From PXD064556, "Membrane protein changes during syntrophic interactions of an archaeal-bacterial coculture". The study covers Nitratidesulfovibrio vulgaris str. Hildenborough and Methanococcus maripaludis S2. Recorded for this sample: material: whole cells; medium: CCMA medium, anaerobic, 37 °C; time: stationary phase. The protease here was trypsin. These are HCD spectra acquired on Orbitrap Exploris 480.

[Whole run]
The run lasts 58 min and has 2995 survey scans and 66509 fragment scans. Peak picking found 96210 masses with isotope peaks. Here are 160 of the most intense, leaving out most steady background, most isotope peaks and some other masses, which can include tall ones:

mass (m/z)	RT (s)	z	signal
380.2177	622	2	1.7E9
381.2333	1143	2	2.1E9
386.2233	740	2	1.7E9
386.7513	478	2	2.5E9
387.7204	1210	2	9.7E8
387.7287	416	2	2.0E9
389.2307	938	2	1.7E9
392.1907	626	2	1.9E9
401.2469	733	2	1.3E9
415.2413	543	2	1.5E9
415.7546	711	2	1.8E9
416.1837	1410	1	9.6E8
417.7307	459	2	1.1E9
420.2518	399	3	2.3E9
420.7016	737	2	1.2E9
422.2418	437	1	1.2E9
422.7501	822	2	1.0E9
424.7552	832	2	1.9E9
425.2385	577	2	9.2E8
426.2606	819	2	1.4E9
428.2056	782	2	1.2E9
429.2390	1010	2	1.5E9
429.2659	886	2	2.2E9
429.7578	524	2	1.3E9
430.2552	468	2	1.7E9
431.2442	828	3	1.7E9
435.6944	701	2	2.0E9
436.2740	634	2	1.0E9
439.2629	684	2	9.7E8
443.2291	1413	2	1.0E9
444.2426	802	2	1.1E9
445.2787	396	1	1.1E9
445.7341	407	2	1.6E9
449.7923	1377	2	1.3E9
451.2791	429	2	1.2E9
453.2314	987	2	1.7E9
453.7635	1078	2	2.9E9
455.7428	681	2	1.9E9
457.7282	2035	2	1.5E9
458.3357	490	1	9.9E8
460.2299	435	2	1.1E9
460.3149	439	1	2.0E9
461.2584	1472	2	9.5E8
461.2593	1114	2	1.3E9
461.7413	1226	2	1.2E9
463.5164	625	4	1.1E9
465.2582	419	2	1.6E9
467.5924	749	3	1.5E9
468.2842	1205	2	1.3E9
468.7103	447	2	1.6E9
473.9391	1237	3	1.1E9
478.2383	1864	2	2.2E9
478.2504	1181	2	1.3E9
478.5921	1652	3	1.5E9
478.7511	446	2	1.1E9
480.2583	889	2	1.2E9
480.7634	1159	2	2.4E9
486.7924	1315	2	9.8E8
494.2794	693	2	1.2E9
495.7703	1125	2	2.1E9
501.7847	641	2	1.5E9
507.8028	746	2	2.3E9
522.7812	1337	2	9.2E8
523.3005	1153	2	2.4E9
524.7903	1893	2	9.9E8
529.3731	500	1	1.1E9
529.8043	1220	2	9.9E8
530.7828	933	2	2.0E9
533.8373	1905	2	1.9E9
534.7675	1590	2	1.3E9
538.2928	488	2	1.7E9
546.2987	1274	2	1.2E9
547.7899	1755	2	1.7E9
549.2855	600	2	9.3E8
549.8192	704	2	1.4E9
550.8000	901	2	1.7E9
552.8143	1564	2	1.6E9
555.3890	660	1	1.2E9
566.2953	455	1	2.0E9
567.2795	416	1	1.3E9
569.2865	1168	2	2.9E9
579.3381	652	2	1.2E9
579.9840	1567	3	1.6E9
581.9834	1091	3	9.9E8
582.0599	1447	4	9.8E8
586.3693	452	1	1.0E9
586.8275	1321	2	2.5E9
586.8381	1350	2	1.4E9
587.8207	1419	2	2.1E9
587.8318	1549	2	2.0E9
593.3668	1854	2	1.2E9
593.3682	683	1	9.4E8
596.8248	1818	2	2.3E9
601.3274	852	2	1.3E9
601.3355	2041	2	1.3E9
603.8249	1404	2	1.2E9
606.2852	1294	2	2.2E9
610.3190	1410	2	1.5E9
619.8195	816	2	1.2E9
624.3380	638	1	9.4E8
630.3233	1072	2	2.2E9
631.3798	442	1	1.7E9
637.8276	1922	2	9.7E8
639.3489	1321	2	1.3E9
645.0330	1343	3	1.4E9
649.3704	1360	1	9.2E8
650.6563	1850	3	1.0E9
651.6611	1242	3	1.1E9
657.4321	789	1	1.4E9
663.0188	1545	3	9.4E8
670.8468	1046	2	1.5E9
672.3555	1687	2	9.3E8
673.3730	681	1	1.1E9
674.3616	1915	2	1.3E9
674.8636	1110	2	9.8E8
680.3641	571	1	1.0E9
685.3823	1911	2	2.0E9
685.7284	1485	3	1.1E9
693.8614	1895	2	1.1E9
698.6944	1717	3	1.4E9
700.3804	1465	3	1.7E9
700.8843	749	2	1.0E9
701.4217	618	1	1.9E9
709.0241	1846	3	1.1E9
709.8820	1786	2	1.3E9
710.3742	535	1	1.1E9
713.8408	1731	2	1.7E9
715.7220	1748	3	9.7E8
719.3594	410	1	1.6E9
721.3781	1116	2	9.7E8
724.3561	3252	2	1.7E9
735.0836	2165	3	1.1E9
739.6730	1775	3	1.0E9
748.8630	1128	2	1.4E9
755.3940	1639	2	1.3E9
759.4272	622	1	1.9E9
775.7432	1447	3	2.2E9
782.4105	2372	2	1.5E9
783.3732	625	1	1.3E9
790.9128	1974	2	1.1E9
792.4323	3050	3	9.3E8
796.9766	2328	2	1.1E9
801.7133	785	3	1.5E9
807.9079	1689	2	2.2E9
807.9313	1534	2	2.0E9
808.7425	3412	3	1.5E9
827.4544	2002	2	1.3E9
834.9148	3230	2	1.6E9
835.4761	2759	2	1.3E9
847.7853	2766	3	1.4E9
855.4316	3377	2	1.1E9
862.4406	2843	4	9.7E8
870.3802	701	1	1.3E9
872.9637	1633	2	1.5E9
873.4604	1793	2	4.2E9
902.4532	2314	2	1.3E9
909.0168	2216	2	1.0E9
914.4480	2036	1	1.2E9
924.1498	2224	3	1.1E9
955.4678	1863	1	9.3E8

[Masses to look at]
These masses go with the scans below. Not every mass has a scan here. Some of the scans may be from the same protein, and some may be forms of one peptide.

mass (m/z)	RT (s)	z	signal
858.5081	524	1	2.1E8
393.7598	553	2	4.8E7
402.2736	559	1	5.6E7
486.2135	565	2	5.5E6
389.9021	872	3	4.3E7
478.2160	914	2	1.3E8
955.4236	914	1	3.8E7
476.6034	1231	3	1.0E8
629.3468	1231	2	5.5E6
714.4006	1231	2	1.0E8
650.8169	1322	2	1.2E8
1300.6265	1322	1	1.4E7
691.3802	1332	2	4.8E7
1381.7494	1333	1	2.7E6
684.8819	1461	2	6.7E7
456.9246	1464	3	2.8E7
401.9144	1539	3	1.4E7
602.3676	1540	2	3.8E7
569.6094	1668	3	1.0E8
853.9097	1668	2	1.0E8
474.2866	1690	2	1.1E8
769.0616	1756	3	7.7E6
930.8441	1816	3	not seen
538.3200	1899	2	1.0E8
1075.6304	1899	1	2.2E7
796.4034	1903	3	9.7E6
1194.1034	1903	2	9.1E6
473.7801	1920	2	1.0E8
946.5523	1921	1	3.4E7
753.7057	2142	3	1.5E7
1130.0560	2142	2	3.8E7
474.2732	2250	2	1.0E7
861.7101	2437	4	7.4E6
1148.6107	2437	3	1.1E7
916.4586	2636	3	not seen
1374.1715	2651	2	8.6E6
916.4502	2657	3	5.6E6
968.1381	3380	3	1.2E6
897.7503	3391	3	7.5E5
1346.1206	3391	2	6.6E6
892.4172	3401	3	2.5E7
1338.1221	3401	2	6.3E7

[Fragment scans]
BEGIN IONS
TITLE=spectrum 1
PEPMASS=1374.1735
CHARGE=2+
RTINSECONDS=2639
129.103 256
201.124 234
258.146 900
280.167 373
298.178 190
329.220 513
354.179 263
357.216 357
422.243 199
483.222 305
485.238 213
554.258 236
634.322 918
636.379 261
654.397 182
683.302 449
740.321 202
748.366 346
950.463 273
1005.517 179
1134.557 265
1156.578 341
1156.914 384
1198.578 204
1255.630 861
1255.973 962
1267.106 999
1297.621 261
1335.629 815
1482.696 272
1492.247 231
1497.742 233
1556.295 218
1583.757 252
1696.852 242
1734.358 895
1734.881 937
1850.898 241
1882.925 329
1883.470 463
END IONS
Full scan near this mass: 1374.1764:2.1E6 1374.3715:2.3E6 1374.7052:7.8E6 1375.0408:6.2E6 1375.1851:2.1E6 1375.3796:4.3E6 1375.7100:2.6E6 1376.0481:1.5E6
Assignment: TIPAGQEAEGPITFPDDFLNPDFAGK
Conf.: high
Fragment ions: 1267.106 y24 2+, 634.322 y6, 258.146 y3-NH3, 1335.629 y12, 748.366 y7, 483.222 int. PAGQE, 1482.696 y13, 354.179 int. PAGQ, 129.103 y1-H2O, 1583.757 y14, 1850.898 y17, 554.258 int. PAGQEA, 422.243 y4
Probably co-isolated: SLGVPTVPGSDKPIYDELEAEKVAQSLYEFQEQQGIR/3 at m/z 1374.37, with 201.124 b2, 357.216 b4, 1005.517 y8, 1134.557 y9, 1297.621 y10, 1497.742 y12

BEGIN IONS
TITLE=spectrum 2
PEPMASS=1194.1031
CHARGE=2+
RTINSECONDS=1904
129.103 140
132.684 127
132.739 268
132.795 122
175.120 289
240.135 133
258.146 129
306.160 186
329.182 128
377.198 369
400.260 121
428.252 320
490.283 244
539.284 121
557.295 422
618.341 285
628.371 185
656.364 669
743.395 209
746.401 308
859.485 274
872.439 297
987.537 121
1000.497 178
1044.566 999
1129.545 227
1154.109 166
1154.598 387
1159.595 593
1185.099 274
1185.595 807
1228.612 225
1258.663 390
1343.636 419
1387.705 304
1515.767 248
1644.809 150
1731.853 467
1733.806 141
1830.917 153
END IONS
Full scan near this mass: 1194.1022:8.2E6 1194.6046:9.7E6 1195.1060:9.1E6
Assignment: KEAVEVSEQEVDGQLQQLAMR
Conf.: very high
Fragment ions: 1044.566 y9, 1185.595 parent-NH3 2+, 656.364 b6, 1159.595 y10, 1731.853 y15, 557.295 b5, 1343.636 b12, 1258.663 y11, 377.198 y3, 428.252 b4, 746.401 y6, 1387.705 y12, 872.439 b8, 175.120 y1, 618.341 y5, 1185.099 parent-H2O 2+, 859.485 y7, 1515.767 y13, 490.283 y4, 1129.545 b10, 1228.612 b11, 743.395 b7, 306.160 y2, 628.371 a6, 1000.497 b9, 1830.917 y16, 1644.809 y14, 240.135 b2-H2O, 258.146 b2, 329.182 b3, 400.260 a4, 539.284 b5-H2O, 987.537 y8

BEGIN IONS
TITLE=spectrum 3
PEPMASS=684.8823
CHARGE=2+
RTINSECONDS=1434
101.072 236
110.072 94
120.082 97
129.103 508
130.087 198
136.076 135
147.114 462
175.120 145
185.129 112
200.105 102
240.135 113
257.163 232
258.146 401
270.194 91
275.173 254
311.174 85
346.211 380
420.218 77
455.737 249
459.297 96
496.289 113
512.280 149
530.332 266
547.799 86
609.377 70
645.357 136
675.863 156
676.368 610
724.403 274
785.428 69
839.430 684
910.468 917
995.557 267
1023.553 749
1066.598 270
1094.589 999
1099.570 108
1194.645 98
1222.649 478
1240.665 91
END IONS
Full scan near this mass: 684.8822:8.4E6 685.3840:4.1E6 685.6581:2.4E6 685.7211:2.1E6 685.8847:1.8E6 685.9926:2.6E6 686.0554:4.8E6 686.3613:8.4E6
Assignment: RLPEIDDALAQK
Conf.: very high
Fragment ions: 1094.589 b10, 910.468 b8, 1023.553 b9, 839.430 b7, 676.368 parent-NH3 2+, 129.103 y1-H2O, 1222.649 b11, 147.114 y1, 258.146 y2-NH3, 346.211 y3, 724.403 b6, 1066.598 a10, 995.557 a9, 530.332 y5, 275.173 y2, 455.737 b8 2+, 101.072 immonium Q, 257.163 y2-H2O, 130.087 y1-NH3, 512.280 b9 2+, 645.357 y6, 496.289 b4, 185.129 int. AL, 1099.570 y10, 200.105 int. AQ, 1194.645 y11-H2O, 459.297 y4, 270.194 b2, 547.799 b10 2+, 420.218 b7 2+, 609.377 b5

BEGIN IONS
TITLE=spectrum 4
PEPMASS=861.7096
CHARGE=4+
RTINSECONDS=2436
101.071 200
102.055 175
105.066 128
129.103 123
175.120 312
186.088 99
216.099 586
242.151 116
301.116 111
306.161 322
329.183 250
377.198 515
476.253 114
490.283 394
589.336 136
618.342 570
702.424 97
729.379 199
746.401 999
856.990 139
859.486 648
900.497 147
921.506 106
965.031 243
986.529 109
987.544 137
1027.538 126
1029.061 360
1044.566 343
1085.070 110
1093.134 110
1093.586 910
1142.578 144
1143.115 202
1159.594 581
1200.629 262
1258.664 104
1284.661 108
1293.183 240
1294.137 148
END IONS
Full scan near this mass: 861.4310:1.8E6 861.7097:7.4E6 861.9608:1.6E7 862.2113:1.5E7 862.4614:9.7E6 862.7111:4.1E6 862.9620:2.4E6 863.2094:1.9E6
Relative to scan 2, the neutral mass is about 1056.62 Da heavier. The peaks in common include that scan's y4, y5, y6, y7, y8, y9, y10 and y11.
Assignment: SQIFLLAAGRKEAVEVSEQEVDGQLQQLAMR
Conf.: very high
Fragment ions: 746.401 y6, 1093.586 b20 2+, 859.486 y7, 216.099 b2, 1159.594 y10, 618.342 y5, 377.198 y3, 490.283 y4, 1029.061 b19 2+, 1044.566 y9, 306.161 y2, 175.120 y1, 1200.629 b22 2+, 329.183 b3, 965.031 b18 2+, 1143.115 b21 2+, 101.071 immonium Q, 102.055 immonium E, 856.990 b16 2+, 987.544 y8, 589.336 b5, 1027.538 y9-NH3, 242.151 int. QI, 476.253 b4, 301.116 int. DGQ, 1085.070 b20-NH3 2+, 1284.661 b24-NH3 2+, 1258.664 y11, 186.088 int. GQ, 702.424 b6

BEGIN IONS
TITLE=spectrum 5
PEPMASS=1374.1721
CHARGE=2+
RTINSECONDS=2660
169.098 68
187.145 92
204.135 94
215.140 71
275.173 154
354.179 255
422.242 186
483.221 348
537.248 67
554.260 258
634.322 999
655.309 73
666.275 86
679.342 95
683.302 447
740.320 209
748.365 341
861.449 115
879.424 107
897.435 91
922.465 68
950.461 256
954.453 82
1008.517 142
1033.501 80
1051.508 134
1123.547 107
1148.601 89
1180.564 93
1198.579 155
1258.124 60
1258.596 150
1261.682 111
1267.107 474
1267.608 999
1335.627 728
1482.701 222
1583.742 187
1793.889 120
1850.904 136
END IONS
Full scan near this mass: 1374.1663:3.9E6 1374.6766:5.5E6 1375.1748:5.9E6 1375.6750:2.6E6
Same precursor as scan 1 and at about the same time. Shared peaks include that scan's y4, y6, y7, y12, y13, y14, y17 and y24 2+.
Assignment: TIPAGQEAEGPITFPDDFLNPDFAGK
Conf.: very high
Fragment ions: 1267.608 y24 2+ 13C, 634.322 y6, 1335.627 y12, 1267.107 y24 2+, 483.221 int. PAGQE, 748.365 y7, 554.260 int. PAGQEA, 354.179 int. PAGQ, 1482.701 y13, 1583.742 y14, 422.242 y4, 275.173 y3, 1258.596 y24-NH3 2+, 1008.517 y9, 1850.904 y17, 1051.508 b11, 1793.889 y16, 861.449 y8, 1123.547 y10, 879.424 b9-H2O, 679.342 b7-H2O, 204.135 y2, 187.145 a2, 897.435 b9, 954.453 b10, 1033.501 b11-H2O, 215.140 b2, 169.098 int. PA

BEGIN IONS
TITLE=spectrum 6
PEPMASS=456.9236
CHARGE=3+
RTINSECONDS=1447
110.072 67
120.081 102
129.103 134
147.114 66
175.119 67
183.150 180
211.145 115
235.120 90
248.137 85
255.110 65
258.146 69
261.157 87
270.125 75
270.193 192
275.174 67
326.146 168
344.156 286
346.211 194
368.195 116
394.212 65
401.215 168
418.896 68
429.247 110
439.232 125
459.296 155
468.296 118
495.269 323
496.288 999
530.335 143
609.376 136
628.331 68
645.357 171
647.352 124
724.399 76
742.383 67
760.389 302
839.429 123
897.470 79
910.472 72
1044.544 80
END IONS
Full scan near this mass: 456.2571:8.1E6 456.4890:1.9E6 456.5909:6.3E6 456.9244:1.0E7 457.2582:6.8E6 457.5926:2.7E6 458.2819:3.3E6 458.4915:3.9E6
Same neutral mass as scan 3, at another charge and at about the same time. Shared peaks include scan 3's b7, b8, y1, y2, y3, y4, y5 and y6.
Assignment: RLPEIDDALAQK
Conf.: very high
Fragment ions: 496.288 b4, 760.389 y7, 346.211 y3, 270.193 b2, 183.150 int. LP-CO, 645.357 y6, 459.296 y4, 530.335 y5, 609.376 b5, 129.103 y1-H2O, 839.429 b7, 468.296 a4, 211.145 int. LP, 724.399 b6, 910.472 b8, 258.146 y2-NH3, 628.331 y6-NH3, 175.119 b3-H2O 2+, 275.174 y2, 742.383 y7-H2O, 147.114 y1

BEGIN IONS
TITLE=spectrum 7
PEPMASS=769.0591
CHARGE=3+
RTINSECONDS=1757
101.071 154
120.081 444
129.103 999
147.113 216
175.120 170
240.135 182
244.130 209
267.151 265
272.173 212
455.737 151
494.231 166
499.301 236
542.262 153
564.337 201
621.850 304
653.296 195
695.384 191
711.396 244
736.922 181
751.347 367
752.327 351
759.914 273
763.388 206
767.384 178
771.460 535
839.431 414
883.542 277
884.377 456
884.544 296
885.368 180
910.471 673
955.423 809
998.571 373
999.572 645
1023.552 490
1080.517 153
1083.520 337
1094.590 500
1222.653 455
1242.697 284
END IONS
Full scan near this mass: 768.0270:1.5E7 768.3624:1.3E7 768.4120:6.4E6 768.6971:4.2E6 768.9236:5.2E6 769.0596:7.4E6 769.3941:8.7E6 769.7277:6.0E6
Against scan 3, the neutral mass is about 936.41 Da heavier. Shared peaks include scan 3's b7, b8, b8 2+, b9, b10, b11 and y1.
Assignment: RLPEIDDALAQKAGGFESMEK
Conf.: high
Fragment ions: 129.103 y1-H2O, 955.423 y9, 910.471 b8, 1094.590 b10, 1023.552 b9, 1222.653 b11, 120.081 immonium F, 839.431 b7, 752.327 y6-H2O, 1083.520 y10, 711.396 b13 2+, 147.113 y1, 763.388 parent-NH3 3+, 240.135 b4-NH3 2+, 175.120 b3-H2O 2+, 494.231 y4, 101.071 immonium Q, 542.262 y10 2+, 455.737 b8 2+
Probably co-isolated: FFDKDLGTIGGIPR/2 at m/z 768.42, with 272.173 y2, 499.301 y5, 653.296 b5, 883.542 y9, 998.571 y10

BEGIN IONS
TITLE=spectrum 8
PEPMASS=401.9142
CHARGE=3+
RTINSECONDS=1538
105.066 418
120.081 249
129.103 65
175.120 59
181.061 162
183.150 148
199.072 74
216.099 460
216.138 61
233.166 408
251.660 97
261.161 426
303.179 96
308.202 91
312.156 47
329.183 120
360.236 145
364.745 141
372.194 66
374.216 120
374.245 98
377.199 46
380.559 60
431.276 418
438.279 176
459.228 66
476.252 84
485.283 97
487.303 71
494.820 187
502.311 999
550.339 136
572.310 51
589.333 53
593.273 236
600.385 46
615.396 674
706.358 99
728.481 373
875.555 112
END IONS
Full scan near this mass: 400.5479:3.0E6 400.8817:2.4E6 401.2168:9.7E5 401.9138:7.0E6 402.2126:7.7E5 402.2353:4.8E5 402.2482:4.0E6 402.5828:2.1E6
Relative to scan 4, this peptide measures about 2240.09 Da lighter. The peaks in common include scan 4's b2, b3, b4 and b5.
Assignment: SQIFLLAAGRK
Conf.: very high
Fragment ions: 502.311 y5, 615.396 y6, 216.099 b2, 261.161 int. IF, 431.276 y4, 233.166 int. IF-CO, 728.481 y7, 120.081 immonium F, 494.820 y9 2+, 438.279 y8 2+, 360.236 y3, 364.745 y7 2+, 550.339 y10-NH3 2+, 329.183 b3, 875.555 y8, 374.245 int. IFL, 251.660 y5 2+, 485.283 y5-NH3, 308.202 y6 2+, 476.252 b4, 199.072 b2-NH3, 459.228 b4-NH3, 129.103 y1-H2O, 216.138 y4 2+, 589.333 b5, 572.310 b5-NH3, 312.156 b3-NH3

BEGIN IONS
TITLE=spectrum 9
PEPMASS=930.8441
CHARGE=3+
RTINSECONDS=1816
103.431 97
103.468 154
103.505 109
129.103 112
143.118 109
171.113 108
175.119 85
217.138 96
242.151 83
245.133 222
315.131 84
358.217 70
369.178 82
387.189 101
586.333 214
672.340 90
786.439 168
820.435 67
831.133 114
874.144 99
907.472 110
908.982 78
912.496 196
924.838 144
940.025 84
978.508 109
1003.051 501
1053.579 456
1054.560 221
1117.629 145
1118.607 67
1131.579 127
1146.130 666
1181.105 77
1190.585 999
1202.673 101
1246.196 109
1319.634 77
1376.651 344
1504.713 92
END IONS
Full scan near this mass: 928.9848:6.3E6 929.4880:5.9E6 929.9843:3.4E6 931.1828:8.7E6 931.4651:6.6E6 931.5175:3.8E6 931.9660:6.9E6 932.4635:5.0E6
Assignment: GLESLGKTPEQLREQVLPEAQQIAR
Conf.: high
Fragment ions: 1146.130 y20 2+, 1003.051 y17 2+, 1053.579 y18 2+, 912.496 y8, 786.439 b8, 1117.629 y19 2+, 924.838 parent-H2O 3+, 831.133 y22 3+, 143.118 a2, 1246.196 y22 2+, 171.113 b2, 387.189 b4, 1202.673 y21 2+, 874.144 y23 3+, 175.119 y1, 940.025 b17 2+, 242.151 int. QL, 369.178 b4-H2O
Probably co-isolated: MLIQGEPDASSFPSGGLR/2 at m/z 931.46, with 245.133 b2, 358.217 b3, 586.333 y6, 672.340 b6, 820.435 y8, 907.472 y9, 978.508 y10, 1190.585 y12, 1319.634 y13, 1376.651 y14, 1504.713 y15

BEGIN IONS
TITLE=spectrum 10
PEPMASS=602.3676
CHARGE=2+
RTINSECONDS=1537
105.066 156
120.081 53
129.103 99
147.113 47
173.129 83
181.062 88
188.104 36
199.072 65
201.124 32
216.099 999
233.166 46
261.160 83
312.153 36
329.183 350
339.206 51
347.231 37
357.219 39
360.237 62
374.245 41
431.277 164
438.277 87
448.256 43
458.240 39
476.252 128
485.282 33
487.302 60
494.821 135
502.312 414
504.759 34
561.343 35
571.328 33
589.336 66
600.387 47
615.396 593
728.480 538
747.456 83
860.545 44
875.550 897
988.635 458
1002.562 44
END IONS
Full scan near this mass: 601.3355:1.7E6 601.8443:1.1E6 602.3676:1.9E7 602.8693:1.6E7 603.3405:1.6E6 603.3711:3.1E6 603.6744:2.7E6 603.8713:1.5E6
Same neutral mass as scan 8, at another charge and at about the same time. Recurring here: that scan's y3, y4, y5, y6, y7, y8, y8 2+ and y9 2+.
Assignment: SQIFLLAAGRK
Conf.: very high
Fragment ions: 216.099 b2, 875.550 y8, 615.396 y6, 728.480 y7, 988.635 y9, 502.312 y5, 329.183 b3, 431.277 y4, 494.821 y9 2+, 476.252 b4, 129.103 y1-H2O, 438.277 y8 2+, 261.160 int. IF, 589.336 b5, 199.072 b2-NH3, 360.237 y3, 120.081 immonium F, 147.113 y1, 233.166 int. IF-CO, 448.256 a4, 374.245 int. IFL, 458.240 b4-H2O, 188.104 a2, 312.153 b3-NH3, 561.343 a5, 485.282 y5-NH3, 571.328 b5-H2O

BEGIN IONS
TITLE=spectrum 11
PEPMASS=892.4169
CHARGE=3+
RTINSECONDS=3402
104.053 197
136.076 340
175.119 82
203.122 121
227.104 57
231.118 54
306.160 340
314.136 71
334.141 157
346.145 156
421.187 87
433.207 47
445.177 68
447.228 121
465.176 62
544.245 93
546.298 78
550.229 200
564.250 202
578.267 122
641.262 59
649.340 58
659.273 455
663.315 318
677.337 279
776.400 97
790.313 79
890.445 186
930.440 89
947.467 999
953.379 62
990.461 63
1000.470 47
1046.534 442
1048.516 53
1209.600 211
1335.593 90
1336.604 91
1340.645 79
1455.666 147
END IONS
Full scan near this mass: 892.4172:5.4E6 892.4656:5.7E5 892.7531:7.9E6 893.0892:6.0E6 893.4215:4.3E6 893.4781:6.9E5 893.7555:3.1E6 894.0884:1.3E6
Assignment: MVDFALPESMVDMYVGNLIEDMR
Conf.: very high
Fragment ions: 947.467 y8, 659.273 int. PESMVD, 1046.534 y9, 136.076 immonium Y, 306.160 y2, 663.315 y5, 677.337 b6, 1209.600 y10, 564.250 b5, 550.229 y4, 104.053 immonium M, 890.445 y7, 334.141 int. DFA, 346.145 b3, 1455.666 y12, 447.228 int. DFAL, 203.122 a2, 776.400 y6, 544.245 int. PESMV, 1336.604 b12 13C, 1335.593 b12, 930.440 y8-NH3, 421.187 y3, 175.119 y1, 1340.645 y11, 314.136 int. PES, 445.177 int. PESM, 990.461 b9, 649.340 a6, 227.104 int. PE, 231.118 b2, 433.207 int. VDFA

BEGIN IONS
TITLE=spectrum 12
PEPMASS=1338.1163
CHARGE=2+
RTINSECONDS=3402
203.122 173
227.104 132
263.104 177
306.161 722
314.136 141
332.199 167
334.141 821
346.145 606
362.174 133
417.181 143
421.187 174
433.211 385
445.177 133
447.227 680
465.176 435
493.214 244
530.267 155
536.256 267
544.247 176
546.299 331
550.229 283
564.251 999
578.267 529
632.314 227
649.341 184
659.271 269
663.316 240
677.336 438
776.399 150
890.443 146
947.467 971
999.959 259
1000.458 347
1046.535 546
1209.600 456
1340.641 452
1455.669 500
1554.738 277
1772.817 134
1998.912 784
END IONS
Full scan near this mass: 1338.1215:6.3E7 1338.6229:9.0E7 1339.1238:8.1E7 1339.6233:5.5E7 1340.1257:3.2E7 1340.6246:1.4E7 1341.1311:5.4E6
The same neutral mass as scan 11, in a different charge state and at about the same time. The peaks in common include scan 11's y5, y6, y7, y8, y9, y10, y11 and y12.
Assignment: MVDFALPESMVDMYVGNLIEDMR
Conf.: very high
Fragment ions: 564.251 b5, 947.467 y8, 334.141 int. DFA, 1998.912 y17, 306.161 y2, 447.227 int. DFAL, 346.145 b3, 1046.535 y9, 1455.669 y12, 1209.600 y10, 1340.641 y11, 677.336 b6, 433.211 int. VDFA, 1000.458 y17 2+ 13C, 550.229 y4, 1554.738 y13, 659.271 int. PESMVD, 536.256 a5, 999.959 y17 2+, 493.214 b4, 663.316 y5, 649.341 a6, 263.104 int. DF, 544.247 int. PESMV, 421.187 y3, 203.122 a2, 332.199 int. FAL, 776.399 y6, 890.443 y7, 314.136 int. PES, 1772.817 y15, 445.177 int. PESM, 362.174 int. VDF, 227.104 int. PE

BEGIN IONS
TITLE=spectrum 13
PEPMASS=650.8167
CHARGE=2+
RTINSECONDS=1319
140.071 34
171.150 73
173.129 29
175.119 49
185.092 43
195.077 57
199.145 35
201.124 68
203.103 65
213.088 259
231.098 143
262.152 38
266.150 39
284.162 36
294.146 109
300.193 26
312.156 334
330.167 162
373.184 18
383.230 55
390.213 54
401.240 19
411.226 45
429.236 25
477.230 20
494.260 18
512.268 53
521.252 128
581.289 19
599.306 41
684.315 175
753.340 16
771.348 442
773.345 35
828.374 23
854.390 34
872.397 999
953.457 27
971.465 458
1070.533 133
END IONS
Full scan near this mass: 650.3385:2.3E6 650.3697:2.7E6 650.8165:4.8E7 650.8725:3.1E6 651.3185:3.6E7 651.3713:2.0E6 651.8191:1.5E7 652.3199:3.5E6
Assignment: ETVVTSYMQSR
Conf.: very high
Fragment ions: 872.397 y7, 971.465 y8, 771.348 y6, 312.156 b3-H2O, 213.088 b2-H2O, 684.315 y5, 330.167 b3, 231.098 b2, 1070.533 y9, 521.252 y4, 171.150 int. VV-CO, 201.124 int. TV, 203.103 a2, 390.213 y3, 512.268 b5-H2O, 175.119 y1, 411.226 b4-H2O, 599.306 b6-H2O, 262.152 y2, 199.145 int. VV, 854.390 y7-H2O, 173.129 int. TV-CO, 953.457 y8-H2O, 300.193 int. TVV, 429.236 b4, 477.230 y8-H2O 2+, 401.240 a4, 373.184 y3-NH3, 753.340 y6-H2O

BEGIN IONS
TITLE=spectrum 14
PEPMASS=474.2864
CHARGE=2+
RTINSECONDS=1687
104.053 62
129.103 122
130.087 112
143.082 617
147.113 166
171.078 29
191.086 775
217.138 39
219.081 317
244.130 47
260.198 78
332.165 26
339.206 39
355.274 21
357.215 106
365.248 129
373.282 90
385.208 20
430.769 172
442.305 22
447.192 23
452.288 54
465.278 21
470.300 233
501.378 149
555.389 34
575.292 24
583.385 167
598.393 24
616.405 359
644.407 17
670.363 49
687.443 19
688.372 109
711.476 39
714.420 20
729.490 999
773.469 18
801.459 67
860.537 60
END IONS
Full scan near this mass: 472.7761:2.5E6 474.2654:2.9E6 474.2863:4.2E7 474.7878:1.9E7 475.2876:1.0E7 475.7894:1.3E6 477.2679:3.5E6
Assignment: SMLDKLLK
Conf.: very high
Fragment ions: 729.490 y6, 191.086 a2, 616.405 y5, 219.081 b2, 470.300 int. LDKL, 430.769 y7 2+, 147.113 y1, 501.378 y4, 365.248 y6 2+, 129.103 y1-H2O, 130.087 y1-NH3, 688.372 b6, 357.215 int. LDK, 373.282 y3, 260.198 y2, 801.459 b7, 104.053 immonium M, 860.537 y7, 670.363 b6-H2O, 244.130 int. DK, 711.476 y6-H2O, 332.165 b3, 575.292 b5, 598.393 y5-H2O, 447.192 b4, 355.274 y3-H2O, 465.278 parent-H2O 2+

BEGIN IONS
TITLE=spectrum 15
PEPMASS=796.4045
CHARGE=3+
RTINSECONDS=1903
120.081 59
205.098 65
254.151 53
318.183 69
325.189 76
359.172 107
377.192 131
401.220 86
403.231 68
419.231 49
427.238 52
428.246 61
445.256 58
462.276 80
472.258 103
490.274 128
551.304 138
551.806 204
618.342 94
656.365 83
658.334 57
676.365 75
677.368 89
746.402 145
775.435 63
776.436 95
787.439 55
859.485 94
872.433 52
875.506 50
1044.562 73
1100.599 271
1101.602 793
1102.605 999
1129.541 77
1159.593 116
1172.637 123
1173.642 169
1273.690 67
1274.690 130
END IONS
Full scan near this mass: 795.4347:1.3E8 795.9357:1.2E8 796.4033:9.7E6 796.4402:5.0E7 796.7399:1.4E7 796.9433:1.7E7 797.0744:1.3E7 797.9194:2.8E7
The same neutral mass as scan 2, at another charge and at about the same time. The peaks in common include that scan's b10, y3, y4, y5, y6, y7, y9 and y10.
Assignment: KEAVEVSEQEVDGQLQQLAMR
Conf.: very high
Fragment ions: 746.402 y6, 377.192 y3, 490.274 y4, 1159.593 y10, 859.485 y7, 618.342 y5, 656.365 b6, 1129.541 b10, 1044.562 y9, 428.246 b4, 872.433 b8
Probably co-isolated: FGLTAPEVVSSVAGQK/2 at m/z 795.43, with 205.098 b2, 318.183 b3, 403.231 y4, 419.231 b4, 676.365 y7, 775.435 y8, 1100.599 y11

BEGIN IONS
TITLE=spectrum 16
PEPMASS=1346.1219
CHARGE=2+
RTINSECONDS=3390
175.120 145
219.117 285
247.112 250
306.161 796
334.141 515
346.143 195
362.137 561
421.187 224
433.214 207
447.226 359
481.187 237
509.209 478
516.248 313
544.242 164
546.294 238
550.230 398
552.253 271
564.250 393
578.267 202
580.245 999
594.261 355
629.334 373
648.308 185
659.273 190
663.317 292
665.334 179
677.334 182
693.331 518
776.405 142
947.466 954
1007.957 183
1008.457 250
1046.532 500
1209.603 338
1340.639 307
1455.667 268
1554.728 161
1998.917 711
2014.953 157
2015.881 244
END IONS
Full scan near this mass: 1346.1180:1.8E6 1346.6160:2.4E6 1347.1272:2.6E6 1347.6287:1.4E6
Compared with scan 11, this peptide measures about 16.00 Da heavier. The peaks in common include that scan's y4, y5, y6, y8, y9, y10, y11 and y12. Moved by the same mass: scan 11's b2 to 247.112, b3 to 362.137, b5 to 580.245, b6 to 693.331.
Assignment: M[+15.9949]VDFALPESMVDMYVGNLIEDMR
Conf.: very high
Fragment ions: 580.245 b5, 947.466 y8, 306.161 y2, 1998.917 y17, 362.137 b3, 693.331 b6, 334.141 a3, 1046.532 y9, 509.209 b4, 550.230 y4, 629.334 b6-CH4SO, 447.226 int. DFAL, 1209.603 y10, 516.248 b5-CH4SO, 1340.639 y11, 663.317 y5, 219.117 a2, 552.253 a5, 1455.667 y12, 247.112 b2, 421.187 y3, 346.143 int. MVD, 659.273 int. PESMVD, 665.334 a6, 544.242 int. PESMV, 1554.728 y13, 175.120 y1, 776.405 y6

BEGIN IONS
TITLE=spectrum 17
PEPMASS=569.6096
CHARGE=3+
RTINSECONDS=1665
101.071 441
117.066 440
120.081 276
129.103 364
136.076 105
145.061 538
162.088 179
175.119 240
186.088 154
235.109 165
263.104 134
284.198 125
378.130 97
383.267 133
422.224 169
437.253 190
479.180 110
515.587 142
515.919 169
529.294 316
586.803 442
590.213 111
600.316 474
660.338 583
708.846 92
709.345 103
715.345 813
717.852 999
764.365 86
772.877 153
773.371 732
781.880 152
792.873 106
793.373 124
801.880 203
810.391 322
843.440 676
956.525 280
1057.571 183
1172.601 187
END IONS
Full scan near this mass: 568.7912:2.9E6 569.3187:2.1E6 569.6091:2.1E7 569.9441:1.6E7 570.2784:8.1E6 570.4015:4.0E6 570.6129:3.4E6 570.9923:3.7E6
Assignment: SGQDFDTLKDYYVR
Conf.: very high
Fragment ions: 717.852 y11 2+, 715.345 y5, 773.371 y12-NH3 2+, 843.440 y6, 660.338 y10 2+, 145.061 b2, 600.316 y4, 586.803 y9 2+, 101.071 immonium Q, 117.066 a2, 810.391 y13 2+, 529.294 y8 2+, 956.525 y7, 120.081 immonium F, 175.119 y1, 801.880 y13-NH3 2+, 437.253 y3, 1172.601 y9, 1057.571 y8, 422.224 y6 2+, 235.109 int. DF-CO, 186.088 int. GQ, 772.877 y12-H2O 2+, 781.880 y12 2+, 263.104 int. DF, 479.180 int. DFDT, 136.076 immonium Y, 709.345 y11-NH3 2+, 378.130 int. DFD, 708.846 y11-H2O 2+

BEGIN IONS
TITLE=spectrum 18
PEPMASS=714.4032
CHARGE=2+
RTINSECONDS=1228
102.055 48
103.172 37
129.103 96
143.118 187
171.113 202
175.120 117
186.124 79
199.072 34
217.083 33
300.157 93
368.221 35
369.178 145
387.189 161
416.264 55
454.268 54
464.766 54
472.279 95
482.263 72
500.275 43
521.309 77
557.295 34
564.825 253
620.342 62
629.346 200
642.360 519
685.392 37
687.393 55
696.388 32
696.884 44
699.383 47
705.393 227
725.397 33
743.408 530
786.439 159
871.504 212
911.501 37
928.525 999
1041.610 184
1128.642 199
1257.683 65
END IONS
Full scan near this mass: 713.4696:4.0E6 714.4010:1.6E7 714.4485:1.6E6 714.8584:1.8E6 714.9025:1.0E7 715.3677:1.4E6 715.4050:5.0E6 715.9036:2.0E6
Compared with scan 9, this peptide measures about 1362.72 Da lighter. Recurring here: scan 9's b2, b4, b8 and y1. Moved by the same mass, divided by the ion's charge: scan 9's y20 2+ to 464.766 (y8 2+ here), y21 2+ to 521.309 (y9 2+ here), y22 2+ to 564.825 (y10 2+ here).
Assignment: GLESLGKTPEQLR
Conf.: very high
Fragment ions: 928.525 y8, 743.408 y6, 642.360 y5, 564.825 y10 2+, 705.393 parent-H2O 2+, 871.504 y7, 171.113 b2, 629.346 y11 2+, 1128.642 y10, 143.118 a2, 1041.610 y9, 387.189 b4, 786.439 b8, 369.178 b4-H2O, 175.120 y1, 472.279 a5, 300.157 b3, 186.124 int. GK, 521.309 y9 2+, 482.263 b5-H2O, 1257.683 y11, 620.342 y11-H2O 2+, 416.264 y3, 464.766 y8 2+, 102.055 immonium E, 500.275 b5, 685.392 b7, 911.501 y8-NH3, 199.072 int. ES-H2O, 557.295 b6, 217.083 int. ES, 725.397 y6-H2O

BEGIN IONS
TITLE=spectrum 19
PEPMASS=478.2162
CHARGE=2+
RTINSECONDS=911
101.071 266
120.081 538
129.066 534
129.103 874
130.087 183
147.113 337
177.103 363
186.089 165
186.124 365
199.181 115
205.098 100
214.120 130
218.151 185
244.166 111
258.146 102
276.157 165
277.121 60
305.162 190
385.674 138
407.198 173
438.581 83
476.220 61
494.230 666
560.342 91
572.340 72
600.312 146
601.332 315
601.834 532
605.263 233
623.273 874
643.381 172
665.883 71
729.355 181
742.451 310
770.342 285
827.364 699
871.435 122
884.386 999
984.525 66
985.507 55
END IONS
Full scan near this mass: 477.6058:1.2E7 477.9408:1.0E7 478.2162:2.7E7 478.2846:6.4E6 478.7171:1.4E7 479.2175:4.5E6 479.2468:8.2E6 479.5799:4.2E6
Assignment: AGGFESMEK
Conf.: very high
Fragment ions: 884.386 y8, 129.103 y1-H2O, 623.273 y5, 827.364 y7, 494.230 y4, 120.081 immonium F, 129.066 b2, 177.103 int. GF-CO, 147.113 y1, 770.342 y6, 101.071 a2, 605.263 y5-H2O, 130.087 y1-NH3, 407.198 y3, 186.089 b3, 276.157 y2, 385.674 y6 2+, 258.146 y2-H2O, 205.098 int. GF, 476.220 y4-H2O, 277.121 int. FE

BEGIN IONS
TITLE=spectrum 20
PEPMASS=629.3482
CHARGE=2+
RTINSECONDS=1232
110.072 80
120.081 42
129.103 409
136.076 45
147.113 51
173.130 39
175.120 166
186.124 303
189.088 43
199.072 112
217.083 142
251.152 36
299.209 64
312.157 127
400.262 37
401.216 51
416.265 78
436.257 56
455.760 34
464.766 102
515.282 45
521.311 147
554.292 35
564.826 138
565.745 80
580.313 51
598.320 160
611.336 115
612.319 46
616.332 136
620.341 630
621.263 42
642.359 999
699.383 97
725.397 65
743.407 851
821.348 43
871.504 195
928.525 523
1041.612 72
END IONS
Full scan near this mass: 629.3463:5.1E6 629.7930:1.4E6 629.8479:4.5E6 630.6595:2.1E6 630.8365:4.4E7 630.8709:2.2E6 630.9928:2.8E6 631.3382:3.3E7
Compared with scan 18, this peptide measures about 170.11 Da lighter. The two peak together, so the shorter may have broken off the longer in the ion source. Recurring here: scan 18's y5, y6, y7, y8, y8 2+, y9, y9 2+ and y10 2+. Moved by the same mass: scan 18's b4 to 217.083 (b2 here), b7 to 515.282 (b5 here), b8 to 616.332 (b6 here).
Assignment: ESLGKTPEQLR
Conf.: very high
Fragment ions: 642.359 y5, 743.407 y6, 620.341 parent-H2O 2+, 928.525 y8, 186.124 int. GK, 871.504 y7, 175.120 y1, 598.320 b6-H2O, 521.311 y9 2+, 217.083 b2, 564.826 y10 2+, 616.332 b6, 312.157 b3-H2O, 199.072 b2-H2O, 464.766 y8 2+, 416.265 y3, 1041.612 y9, 725.397 y6-H2O, 299.209 int. LGK, 436.257 y7 2+, 515.282 b5, 189.088 a2, 455.760 y8-H2O 2+

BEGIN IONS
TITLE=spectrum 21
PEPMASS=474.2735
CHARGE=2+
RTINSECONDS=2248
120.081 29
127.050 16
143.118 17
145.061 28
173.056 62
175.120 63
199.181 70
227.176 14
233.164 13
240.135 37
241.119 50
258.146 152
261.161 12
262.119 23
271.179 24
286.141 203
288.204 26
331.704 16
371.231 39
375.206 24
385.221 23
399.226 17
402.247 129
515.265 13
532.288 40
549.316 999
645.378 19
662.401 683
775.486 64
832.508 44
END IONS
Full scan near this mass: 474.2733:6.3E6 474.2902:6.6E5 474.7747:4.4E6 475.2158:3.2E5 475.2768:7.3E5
Assignment: N[+0.9840]GLIFNLR
Conf.: very high
Fragment ions: 549.316 y4, 662.401 y5, 286.141 b3, 258.146 a3, 402.247 y3, 199.181 int. LI-CO, 775.486 y6, 175.120 y1, 173.056 b2, 832.508 y7, 532.288 y4-NH3, 371.231 a4, 120.081 immonium F, 145.061 a2, 288.204 y2, 271.179 y2-NH3, 375.206 int. IFN, 262.119 int. FN, 385.221 y3-NH3, 645.378 y5-NH3, 399.226 b4, 331.704 y5 2+, 227.176 int. LI, 233.164 int. IF-CO, 261.161 int. IF

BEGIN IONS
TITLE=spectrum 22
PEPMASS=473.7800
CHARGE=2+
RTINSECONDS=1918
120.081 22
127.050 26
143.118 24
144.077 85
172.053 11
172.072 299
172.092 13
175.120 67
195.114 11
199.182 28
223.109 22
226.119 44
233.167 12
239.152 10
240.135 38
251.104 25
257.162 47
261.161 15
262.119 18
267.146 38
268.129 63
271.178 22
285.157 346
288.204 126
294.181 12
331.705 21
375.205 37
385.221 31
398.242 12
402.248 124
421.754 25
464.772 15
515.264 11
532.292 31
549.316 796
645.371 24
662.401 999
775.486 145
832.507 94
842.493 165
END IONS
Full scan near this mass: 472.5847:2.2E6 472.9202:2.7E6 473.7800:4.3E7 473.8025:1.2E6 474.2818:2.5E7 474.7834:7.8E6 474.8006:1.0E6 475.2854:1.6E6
Relative to scan 21, this peptide measures about 0.99 Da lighter. Recurring here: scan 21's y1, y2, y3, y4, y5, y5 2+, y6 and y7. Moved by the same mass: scan 21's b2 to 172.072, b3 to 285.157, b4 to 398.242.
Assignment: NGLIFNLR
Conf.: very high
Fragment ions: 662.401 y5, 549.316 y4, 285.157 b3, 172.072 b2, 775.486 y6, 288.204 y2, 402.248 y3, 832.507 y7, 144.077 a2, 175.120 y1, 268.129 b3-NH3, 257.162 a3, 267.146 b3-H2O, 375.205 int. IFN, 532.292 y4-NH3, 385.221 y3-NH3, 645.371 y5-NH3, 120.081 immonium F, 271.178 y2-NH3, 331.705 y5 2+, 262.119 int. FN, 261.161 int. IF, 464.772 parent-H2O 2+, 233.167 int. IF-CO, 398.242 b4

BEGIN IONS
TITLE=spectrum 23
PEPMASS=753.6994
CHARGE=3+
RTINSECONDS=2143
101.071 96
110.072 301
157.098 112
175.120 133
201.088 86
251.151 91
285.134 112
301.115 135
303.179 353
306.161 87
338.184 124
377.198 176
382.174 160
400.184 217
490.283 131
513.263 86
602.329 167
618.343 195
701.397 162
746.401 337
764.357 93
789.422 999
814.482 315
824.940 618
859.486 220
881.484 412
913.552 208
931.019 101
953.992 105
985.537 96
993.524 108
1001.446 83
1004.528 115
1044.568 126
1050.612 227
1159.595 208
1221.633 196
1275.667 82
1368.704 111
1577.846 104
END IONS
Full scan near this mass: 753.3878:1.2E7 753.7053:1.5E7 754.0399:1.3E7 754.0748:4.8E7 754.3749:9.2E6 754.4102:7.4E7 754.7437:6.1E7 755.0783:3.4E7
Against scan 2, the neutral mass is about 128.12 Da lighter. Recurring here: that scan's y2, y3, y4, y5, y6, y7, y9 and y10. Moved by the same mass: scan 2's b10 to 1001.446 (b9 here).
Assignment: EAVEVSEQEVDGQLQQLAMR
Conf.: high
Fragment ions: 746.401 y6, 859.486 y7, 400.184 int. VDGQ, 1159.595 y10, 618.343 y5, 377.198 y3, 301.115 int. DGQ, 175.120 y1, 490.283 y4, 1044.568 y9, 101.071 immonium Q, 306.161 y2, 201.088 b2, 1001.446 b9

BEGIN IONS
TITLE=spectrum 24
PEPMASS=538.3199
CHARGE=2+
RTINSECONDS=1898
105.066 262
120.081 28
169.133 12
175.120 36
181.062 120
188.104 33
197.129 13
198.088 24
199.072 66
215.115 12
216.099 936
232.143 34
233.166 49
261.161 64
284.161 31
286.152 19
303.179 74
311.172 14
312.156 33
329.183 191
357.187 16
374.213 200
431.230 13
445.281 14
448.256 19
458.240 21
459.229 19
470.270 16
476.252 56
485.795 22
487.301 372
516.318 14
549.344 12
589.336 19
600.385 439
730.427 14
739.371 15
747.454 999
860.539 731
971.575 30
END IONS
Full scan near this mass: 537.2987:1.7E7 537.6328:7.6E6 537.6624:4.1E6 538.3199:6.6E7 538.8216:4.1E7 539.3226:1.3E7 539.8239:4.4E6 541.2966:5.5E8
Compared with scan 10, the neutral mass is about 128.10 Da lighter. Recurring here: scan 10's b2, b3, b4 and b5. Shifted by that mass: that scan's y3 to 232.143 (y2 here), y4 to 303.179 (y3 here), y5 to 374.213 (y4 here), y6 to 487.301 (y5 here), y7 to 600.385 (y6 here).
Assignment: SQIFLLAAGR
Conf.: very high
Fragment ions: 747.454 y7, 216.099 b2, 860.539 y8, 600.385 y6, 487.301 y5, 374.213 y4, 329.183 b3, 303.179 y3, 199.072 b2-NH3, 261.161 int. IF, 476.252 b4, 233.166 int. IF-CO, 175.120 y1, 232.143 y2, 312.156 b3-NH3, 188.104 a2, 971.575 y9-NH3, 120.081 immonium F, 198.088 b2-H2O, 458.240 b4-H2O, 286.152 y3-NH3, 589.336 b5, 448.256 a4, 459.229 b4-NH3, 470.270 y5-NH3, 357.187 y4-NH3, 445.281 int. FLLA, 311.172 b3-H2O, 730.427 y7-NH3, 215.115 y2-NH3

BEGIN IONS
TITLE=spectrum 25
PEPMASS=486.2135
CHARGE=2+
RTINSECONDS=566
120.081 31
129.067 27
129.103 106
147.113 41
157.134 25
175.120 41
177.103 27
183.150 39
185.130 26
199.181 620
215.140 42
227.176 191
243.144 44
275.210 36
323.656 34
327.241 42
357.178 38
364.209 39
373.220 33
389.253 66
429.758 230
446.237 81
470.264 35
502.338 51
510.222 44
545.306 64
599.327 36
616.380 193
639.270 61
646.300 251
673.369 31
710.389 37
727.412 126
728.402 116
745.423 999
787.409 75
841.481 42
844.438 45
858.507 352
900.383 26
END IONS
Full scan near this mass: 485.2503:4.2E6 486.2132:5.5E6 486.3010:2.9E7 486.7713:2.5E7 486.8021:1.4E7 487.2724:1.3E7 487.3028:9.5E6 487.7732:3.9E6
Against scan 19, this peptide measures about 15.99 Da heavier. Shared peaks include that scan's b2 and y1. Shifted by that mass: that scan's y4 to 510.222, y5 to 639.270, y8 to 900.383.
Assignment: AGGFESM[+15.9949]EK
Conf.: high
Fragment ions: 129.103 y1-H2O, 639.270 y5, 510.222 y4, 147.113 y1, 120.081 immonium F, 129.067 b2, 900.383 y8
Probably co-isolated: IIENLNKK/2 at m/z 486.30, with 227.176 b2, 275.210 y2, 389.253 y3, 470.264 b4, 502.338 y4, 616.380 y5, 745.423 y6, 858.507 y7

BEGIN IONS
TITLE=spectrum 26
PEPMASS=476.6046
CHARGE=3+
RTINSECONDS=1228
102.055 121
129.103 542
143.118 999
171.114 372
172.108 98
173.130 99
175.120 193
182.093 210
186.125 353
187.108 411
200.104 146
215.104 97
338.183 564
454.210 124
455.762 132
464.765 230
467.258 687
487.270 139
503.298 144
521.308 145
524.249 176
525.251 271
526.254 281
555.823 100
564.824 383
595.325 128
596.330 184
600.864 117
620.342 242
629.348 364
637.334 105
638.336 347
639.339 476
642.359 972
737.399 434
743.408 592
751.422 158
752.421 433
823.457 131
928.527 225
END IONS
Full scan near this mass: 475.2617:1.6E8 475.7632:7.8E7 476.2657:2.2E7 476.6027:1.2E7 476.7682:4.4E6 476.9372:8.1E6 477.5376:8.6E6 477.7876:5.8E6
The same neutral mass as scan 18, in a different charge state and at about the same time. Shared peaks include scan 18's y1, y5, y6, y8, y8 2+, y9 2+, y10 2+ and y11 2+.
Assignment: GLESLGKTPEQLR
Conf.: very high
Fragment ions: 143.118 a2, 642.359 y5, 743.408 y6, 564.824 y10 2+, 171.114 b2, 629.348 y11 2+, 186.125 int. GK, 620.342 y11-H2O 2+, 464.765 y8 2+, 928.527 y8, 175.120 y1, 521.308 y9 2+, 455.762 y8-H2O 2+, 102.055 immonium E, 555.823 y10-H2O 2+

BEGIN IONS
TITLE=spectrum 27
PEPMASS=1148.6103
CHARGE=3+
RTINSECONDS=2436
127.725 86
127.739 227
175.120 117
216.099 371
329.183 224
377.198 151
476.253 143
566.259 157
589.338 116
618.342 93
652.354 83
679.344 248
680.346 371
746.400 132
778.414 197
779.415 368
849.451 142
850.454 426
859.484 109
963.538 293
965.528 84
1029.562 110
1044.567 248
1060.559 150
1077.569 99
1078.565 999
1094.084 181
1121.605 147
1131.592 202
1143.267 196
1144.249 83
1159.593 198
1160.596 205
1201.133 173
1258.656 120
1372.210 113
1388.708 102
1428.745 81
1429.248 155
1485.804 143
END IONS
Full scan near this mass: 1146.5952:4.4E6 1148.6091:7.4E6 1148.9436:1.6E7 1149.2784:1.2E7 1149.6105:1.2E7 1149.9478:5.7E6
The same neutral mass as scan 4, in a different charge state and at about the same time. Recurring here: that scan's y1, y3, y5, y6, y7, y9, y10 and y11.
Assignment: SQIFLLAAGRKEAVEVSEQEVDGQLQQLAMR
Conf.: high
Fragment ions: 216.099 b2, 1044.567 y9, 329.183 b3, 1160.596 y10 13C, 1159.593 y10, 377.198 y3, 476.253 b4, 746.400 y6, 1258.656 y11, 175.120 y1, 589.338 b5, 859.484 y7, 618.342 y5

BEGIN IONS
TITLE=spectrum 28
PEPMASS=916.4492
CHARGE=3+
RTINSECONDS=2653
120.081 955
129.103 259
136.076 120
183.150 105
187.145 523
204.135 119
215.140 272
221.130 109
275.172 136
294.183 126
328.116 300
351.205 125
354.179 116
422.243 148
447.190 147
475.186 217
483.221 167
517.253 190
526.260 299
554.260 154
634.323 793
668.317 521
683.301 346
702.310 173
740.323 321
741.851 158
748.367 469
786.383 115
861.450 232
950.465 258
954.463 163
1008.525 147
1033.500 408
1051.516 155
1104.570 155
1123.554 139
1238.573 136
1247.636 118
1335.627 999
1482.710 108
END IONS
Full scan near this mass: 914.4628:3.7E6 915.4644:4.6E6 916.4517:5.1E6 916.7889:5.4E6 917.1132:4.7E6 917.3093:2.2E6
Same neutral mass as scan 5, in a different charge state and at about the same time. Shared peaks include scan 5's y4, y6, y7, y8, y9, y10, y12 and y13.
Assignment: TIPAGQEAEGPITFPDDFLNPDFAGK
Conf.: very high
Fragment ions: 1335.627 y12, 120.081 immonium F, 634.323 y6, 187.145 a2, 668.317 y12 2+, 748.367 y7, 1033.500 b11-H2O, 328.116 int. PDD, 215.140 b2, 129.103 y1-H2O, 861.450 y8, 475.186 int. FPDD, 702.310 int. PDDFLN, 483.221 int. PAGQE, 954.463 b10, 741.851 y13 2+, 1051.516 b11, 554.260 int. PAGQEA, 422.243 y4, 1008.525 y9, 1123.554 y10, 1238.573 y11, 275.172 y3, 294.183 b3-H2O, 204.135 y2, 1247.636 b13-H2O, 354.179 int. PAGQ, 1482.710 y13

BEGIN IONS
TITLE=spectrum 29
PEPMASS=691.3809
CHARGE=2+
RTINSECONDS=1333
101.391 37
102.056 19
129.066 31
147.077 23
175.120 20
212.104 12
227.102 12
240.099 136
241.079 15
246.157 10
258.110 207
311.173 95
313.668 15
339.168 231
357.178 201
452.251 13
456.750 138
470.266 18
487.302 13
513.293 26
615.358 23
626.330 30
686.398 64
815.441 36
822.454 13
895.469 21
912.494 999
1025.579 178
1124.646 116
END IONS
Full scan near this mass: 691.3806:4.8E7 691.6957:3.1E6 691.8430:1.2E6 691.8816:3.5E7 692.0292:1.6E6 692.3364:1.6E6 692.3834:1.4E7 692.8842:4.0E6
Assignment: EQVLPEAQQIAR
Conf.: very high
Fragment ions: 912.494 y8, 339.168 b3-H2O, 258.110 b2, 357.178 b3, 1025.579 y9, 456.750 y8 2+, 240.099 b2-H2O, 1124.646 y10, 686.398 y6, 815.441 y7, 513.293 y9 2+, 615.358 y5, 175.120 y1, 102.056 a1, 470.266 b4, 487.302 y4, 452.251 b4-H2O, 227.102 int. PE, 246.157 y2

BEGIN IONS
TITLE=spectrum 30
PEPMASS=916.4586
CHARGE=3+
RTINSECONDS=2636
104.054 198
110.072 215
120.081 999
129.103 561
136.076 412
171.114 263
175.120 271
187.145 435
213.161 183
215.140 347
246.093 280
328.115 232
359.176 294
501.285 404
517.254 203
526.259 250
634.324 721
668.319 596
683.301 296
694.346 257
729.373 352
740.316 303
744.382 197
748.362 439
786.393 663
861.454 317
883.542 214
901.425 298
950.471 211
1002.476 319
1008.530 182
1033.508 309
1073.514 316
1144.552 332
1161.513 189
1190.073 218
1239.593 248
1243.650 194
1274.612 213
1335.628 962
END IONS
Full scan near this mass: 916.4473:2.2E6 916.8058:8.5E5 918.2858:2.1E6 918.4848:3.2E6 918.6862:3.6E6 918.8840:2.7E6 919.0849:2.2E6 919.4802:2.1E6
Same neutral mass as scan 1, in a different charge state and at about the same time. Recurring here: scan 1's y6, y7 and y12.
Assignment: TIPAGQEAEGPITFPDDFLNPDFAGK
Conf.: low
Fragment ions: 120.081 immonium F, 1335.628 y12, 634.324 y6, 668.319 y12 2+, 129.103 y1-H2O, 748.362 y7, 187.145 a2, 215.140 b2, 861.454 y8, 1033.508 b11-H2O, 328.115 int. PDD, 1008.530 y9

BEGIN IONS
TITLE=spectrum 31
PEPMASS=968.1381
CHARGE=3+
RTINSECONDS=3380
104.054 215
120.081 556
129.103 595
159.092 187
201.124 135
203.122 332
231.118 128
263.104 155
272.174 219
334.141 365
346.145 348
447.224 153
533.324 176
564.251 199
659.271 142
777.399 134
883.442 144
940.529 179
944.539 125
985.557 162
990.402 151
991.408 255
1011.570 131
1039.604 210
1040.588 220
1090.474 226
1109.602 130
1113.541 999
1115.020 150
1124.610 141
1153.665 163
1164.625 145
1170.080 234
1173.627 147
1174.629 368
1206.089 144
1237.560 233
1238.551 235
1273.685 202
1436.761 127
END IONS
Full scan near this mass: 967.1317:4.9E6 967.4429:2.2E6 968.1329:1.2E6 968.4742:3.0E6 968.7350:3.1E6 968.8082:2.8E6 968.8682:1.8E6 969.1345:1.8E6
Against scan 11, this peptide measures about 227.16 Da heavier. Recurring here: scan 11's b2, b3 and b5. Moved by the same mass: scan 11's y2 to 533.324 (y4 here), y4 to 777.399 (y6 here), y8 to 1174.629 (y10 here), y9 to 1273.685 (y11 here), y10 to 1436.761 (y12 here).
Assignment: MVDFALPESMVDMYVGNLIEDMRVK
Conf.: high
Fragment ions: 1113.541 y19 2+, 129.103 y1-H2O, 120.081 immonium F, 1174.629 y10, 334.141 int. DFA, 346.145 b3, 203.122 a2, 1170.080 y20 2+, 104.054 immonium M, 1273.685 y11, 564.251 b5, 533.324 y4, 985.557 y8-H2O, 263.104 int. DF, 447.224 int. DFAL, 659.271 int. PESMVD, 777.399 y6, 231.118 b2, 1436.761 y12

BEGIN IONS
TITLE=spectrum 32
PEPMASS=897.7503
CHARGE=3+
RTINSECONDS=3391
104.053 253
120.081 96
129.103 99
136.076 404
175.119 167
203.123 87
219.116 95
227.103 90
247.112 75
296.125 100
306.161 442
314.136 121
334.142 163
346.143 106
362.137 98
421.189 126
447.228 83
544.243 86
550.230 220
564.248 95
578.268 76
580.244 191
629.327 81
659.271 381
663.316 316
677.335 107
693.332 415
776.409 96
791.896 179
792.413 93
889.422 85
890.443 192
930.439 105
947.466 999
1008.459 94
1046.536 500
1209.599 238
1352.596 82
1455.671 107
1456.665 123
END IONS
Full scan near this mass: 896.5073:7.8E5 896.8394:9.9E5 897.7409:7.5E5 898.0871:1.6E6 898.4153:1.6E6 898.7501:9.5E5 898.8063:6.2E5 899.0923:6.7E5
The same neutral mass as scan 16, at another charge and at about the same time. Shared peaks include that scan's y3, y4, y5, y6, y8, y9, y10 and y12.
Assignment: M[+15.9949]VDFALPESMVDMYVGNLIEDMR
Conf.: high
Fragment ions: 947.466 y8, 1046.536 y9, 306.161 y2, 693.332 b6, 136.076 immonium Y, 659.271 int. PESMVD, 663.316 y5, 104.053 immonium M, 1209.599 y10, 550.230 y4, 890.443 y7, 580.244 b5, 175.119 y1, 334.142 a3, 421.189 y3, 1456.665 y12 13C, 314.136 int. PES, 1455.671 y12, 346.143 int. MVD, 930.439 y8-NH3, 296.125 int. PES-H2O, 362.137 b3, 120.081 immonium F, 776.409 y6, 219.116 a2, 227.103 int. PE, 544.243 int. PESMV, 447.228 int. DFAL, 629.327 b6-CH4SO, 247.112 b2

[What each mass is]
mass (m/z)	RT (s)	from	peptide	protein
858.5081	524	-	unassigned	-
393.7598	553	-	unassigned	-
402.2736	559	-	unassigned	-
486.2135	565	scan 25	AGGFESM[+15.9949]EK	tig
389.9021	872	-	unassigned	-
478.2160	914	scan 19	AGGFESMEK	tig
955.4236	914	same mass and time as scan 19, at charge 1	AGGFESMEK	tig
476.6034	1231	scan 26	GLESLGKTPEQLR	tig
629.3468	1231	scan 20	ESLGKTPEQLR	tig
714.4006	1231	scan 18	GLESLGKTPEQLR	tig
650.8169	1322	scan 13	ETVVTSYMQSR	tig
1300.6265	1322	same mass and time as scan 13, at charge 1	ETVVTSYMQSR	tig
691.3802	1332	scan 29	EQVLPEAQQIAR	tig
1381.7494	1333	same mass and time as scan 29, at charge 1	EQVLPEAQQIAR	tig
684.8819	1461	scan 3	RLPEIDDALAQK	tig
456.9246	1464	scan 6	RLPEIDDALAQK	tig
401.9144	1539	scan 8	SQIFLLAAGRK	tig
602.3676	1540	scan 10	SQIFLLAAGRK	tig
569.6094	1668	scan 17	SGQDFDTLKDYYVR	tig
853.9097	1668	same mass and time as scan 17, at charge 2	SGQDFDTLKDYYVR	tig
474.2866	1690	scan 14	SMLDKLLK	tig
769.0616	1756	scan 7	RLPEIDDALAQKAGGFESMEK	tig
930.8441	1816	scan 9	GLESLGKTPEQLREQVLPEAQQIAR	tig
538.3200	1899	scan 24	SQIFLLAAGR	tig
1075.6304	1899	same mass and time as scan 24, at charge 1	SQIFLLAAGR	tig
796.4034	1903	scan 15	KEAVEVSEQEVDGQLQQLAMR	tig
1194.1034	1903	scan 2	KEAVEVSEQEVDGQLQQLAMR	tig
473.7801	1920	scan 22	NGLIFNLR	tig
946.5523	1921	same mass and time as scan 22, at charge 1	NGLIFNLR	tig
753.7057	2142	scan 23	EAVEVSEQEVDGQLQQLAMR	tig
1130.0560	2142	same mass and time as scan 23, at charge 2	EAVEVSEQEVDGQLQQLAMR	tig
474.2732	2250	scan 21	N[+0.9840]GLIFNLR	tig
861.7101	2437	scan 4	SQIFLLAAGRKEAVEVSEQEVDGQLQQLAMR	tig
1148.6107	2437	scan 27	SQIFLLAAGRKEAVEVSEQEVDGQLQQLAMR	tig
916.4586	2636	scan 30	TIPAGQEAEGPITFPDDFLNPDFAGK (uncertain)	tig, if the peptide is right
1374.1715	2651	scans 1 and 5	TIPAGQEAEGPITFPDDFLNPDFAGK	tig
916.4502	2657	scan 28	TIPAGQEAEGPITFPDDFLNPDFAGK	tig
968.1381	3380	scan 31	MVDFALPESMVDMYVGNLIEDMRVK	tig
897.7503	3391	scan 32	M[+15.9949]VDFALPESMVDMYVGNLIEDMR	tig
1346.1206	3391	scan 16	M[+15.9949]VDFALPESMVDMYVGNLIEDMR	tig
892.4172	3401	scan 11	MVDFALPESMVDMYVGNLIEDMR	tig
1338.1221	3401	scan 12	MVDFALPESMVDMYVGNLIEDMR	tig

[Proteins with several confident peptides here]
- Scans 1, 2, 3, 4, 5, 6, 7, 8, 9, 10, 11, 12, 13, 14, 15, 16, 17, 18, 19, 20, 21, 22, 23, 24, 25, 26, 27, 28, 29, 31 and 32: 19 peptides of Trigger factor (tig, Q72CE9, Nitratidesulfovibrio vulgaris). These scans cover residues 206-231, 246-266, 269-279, 290-322 and 329-406 of its 433 residues. Scan 30 may belong here too.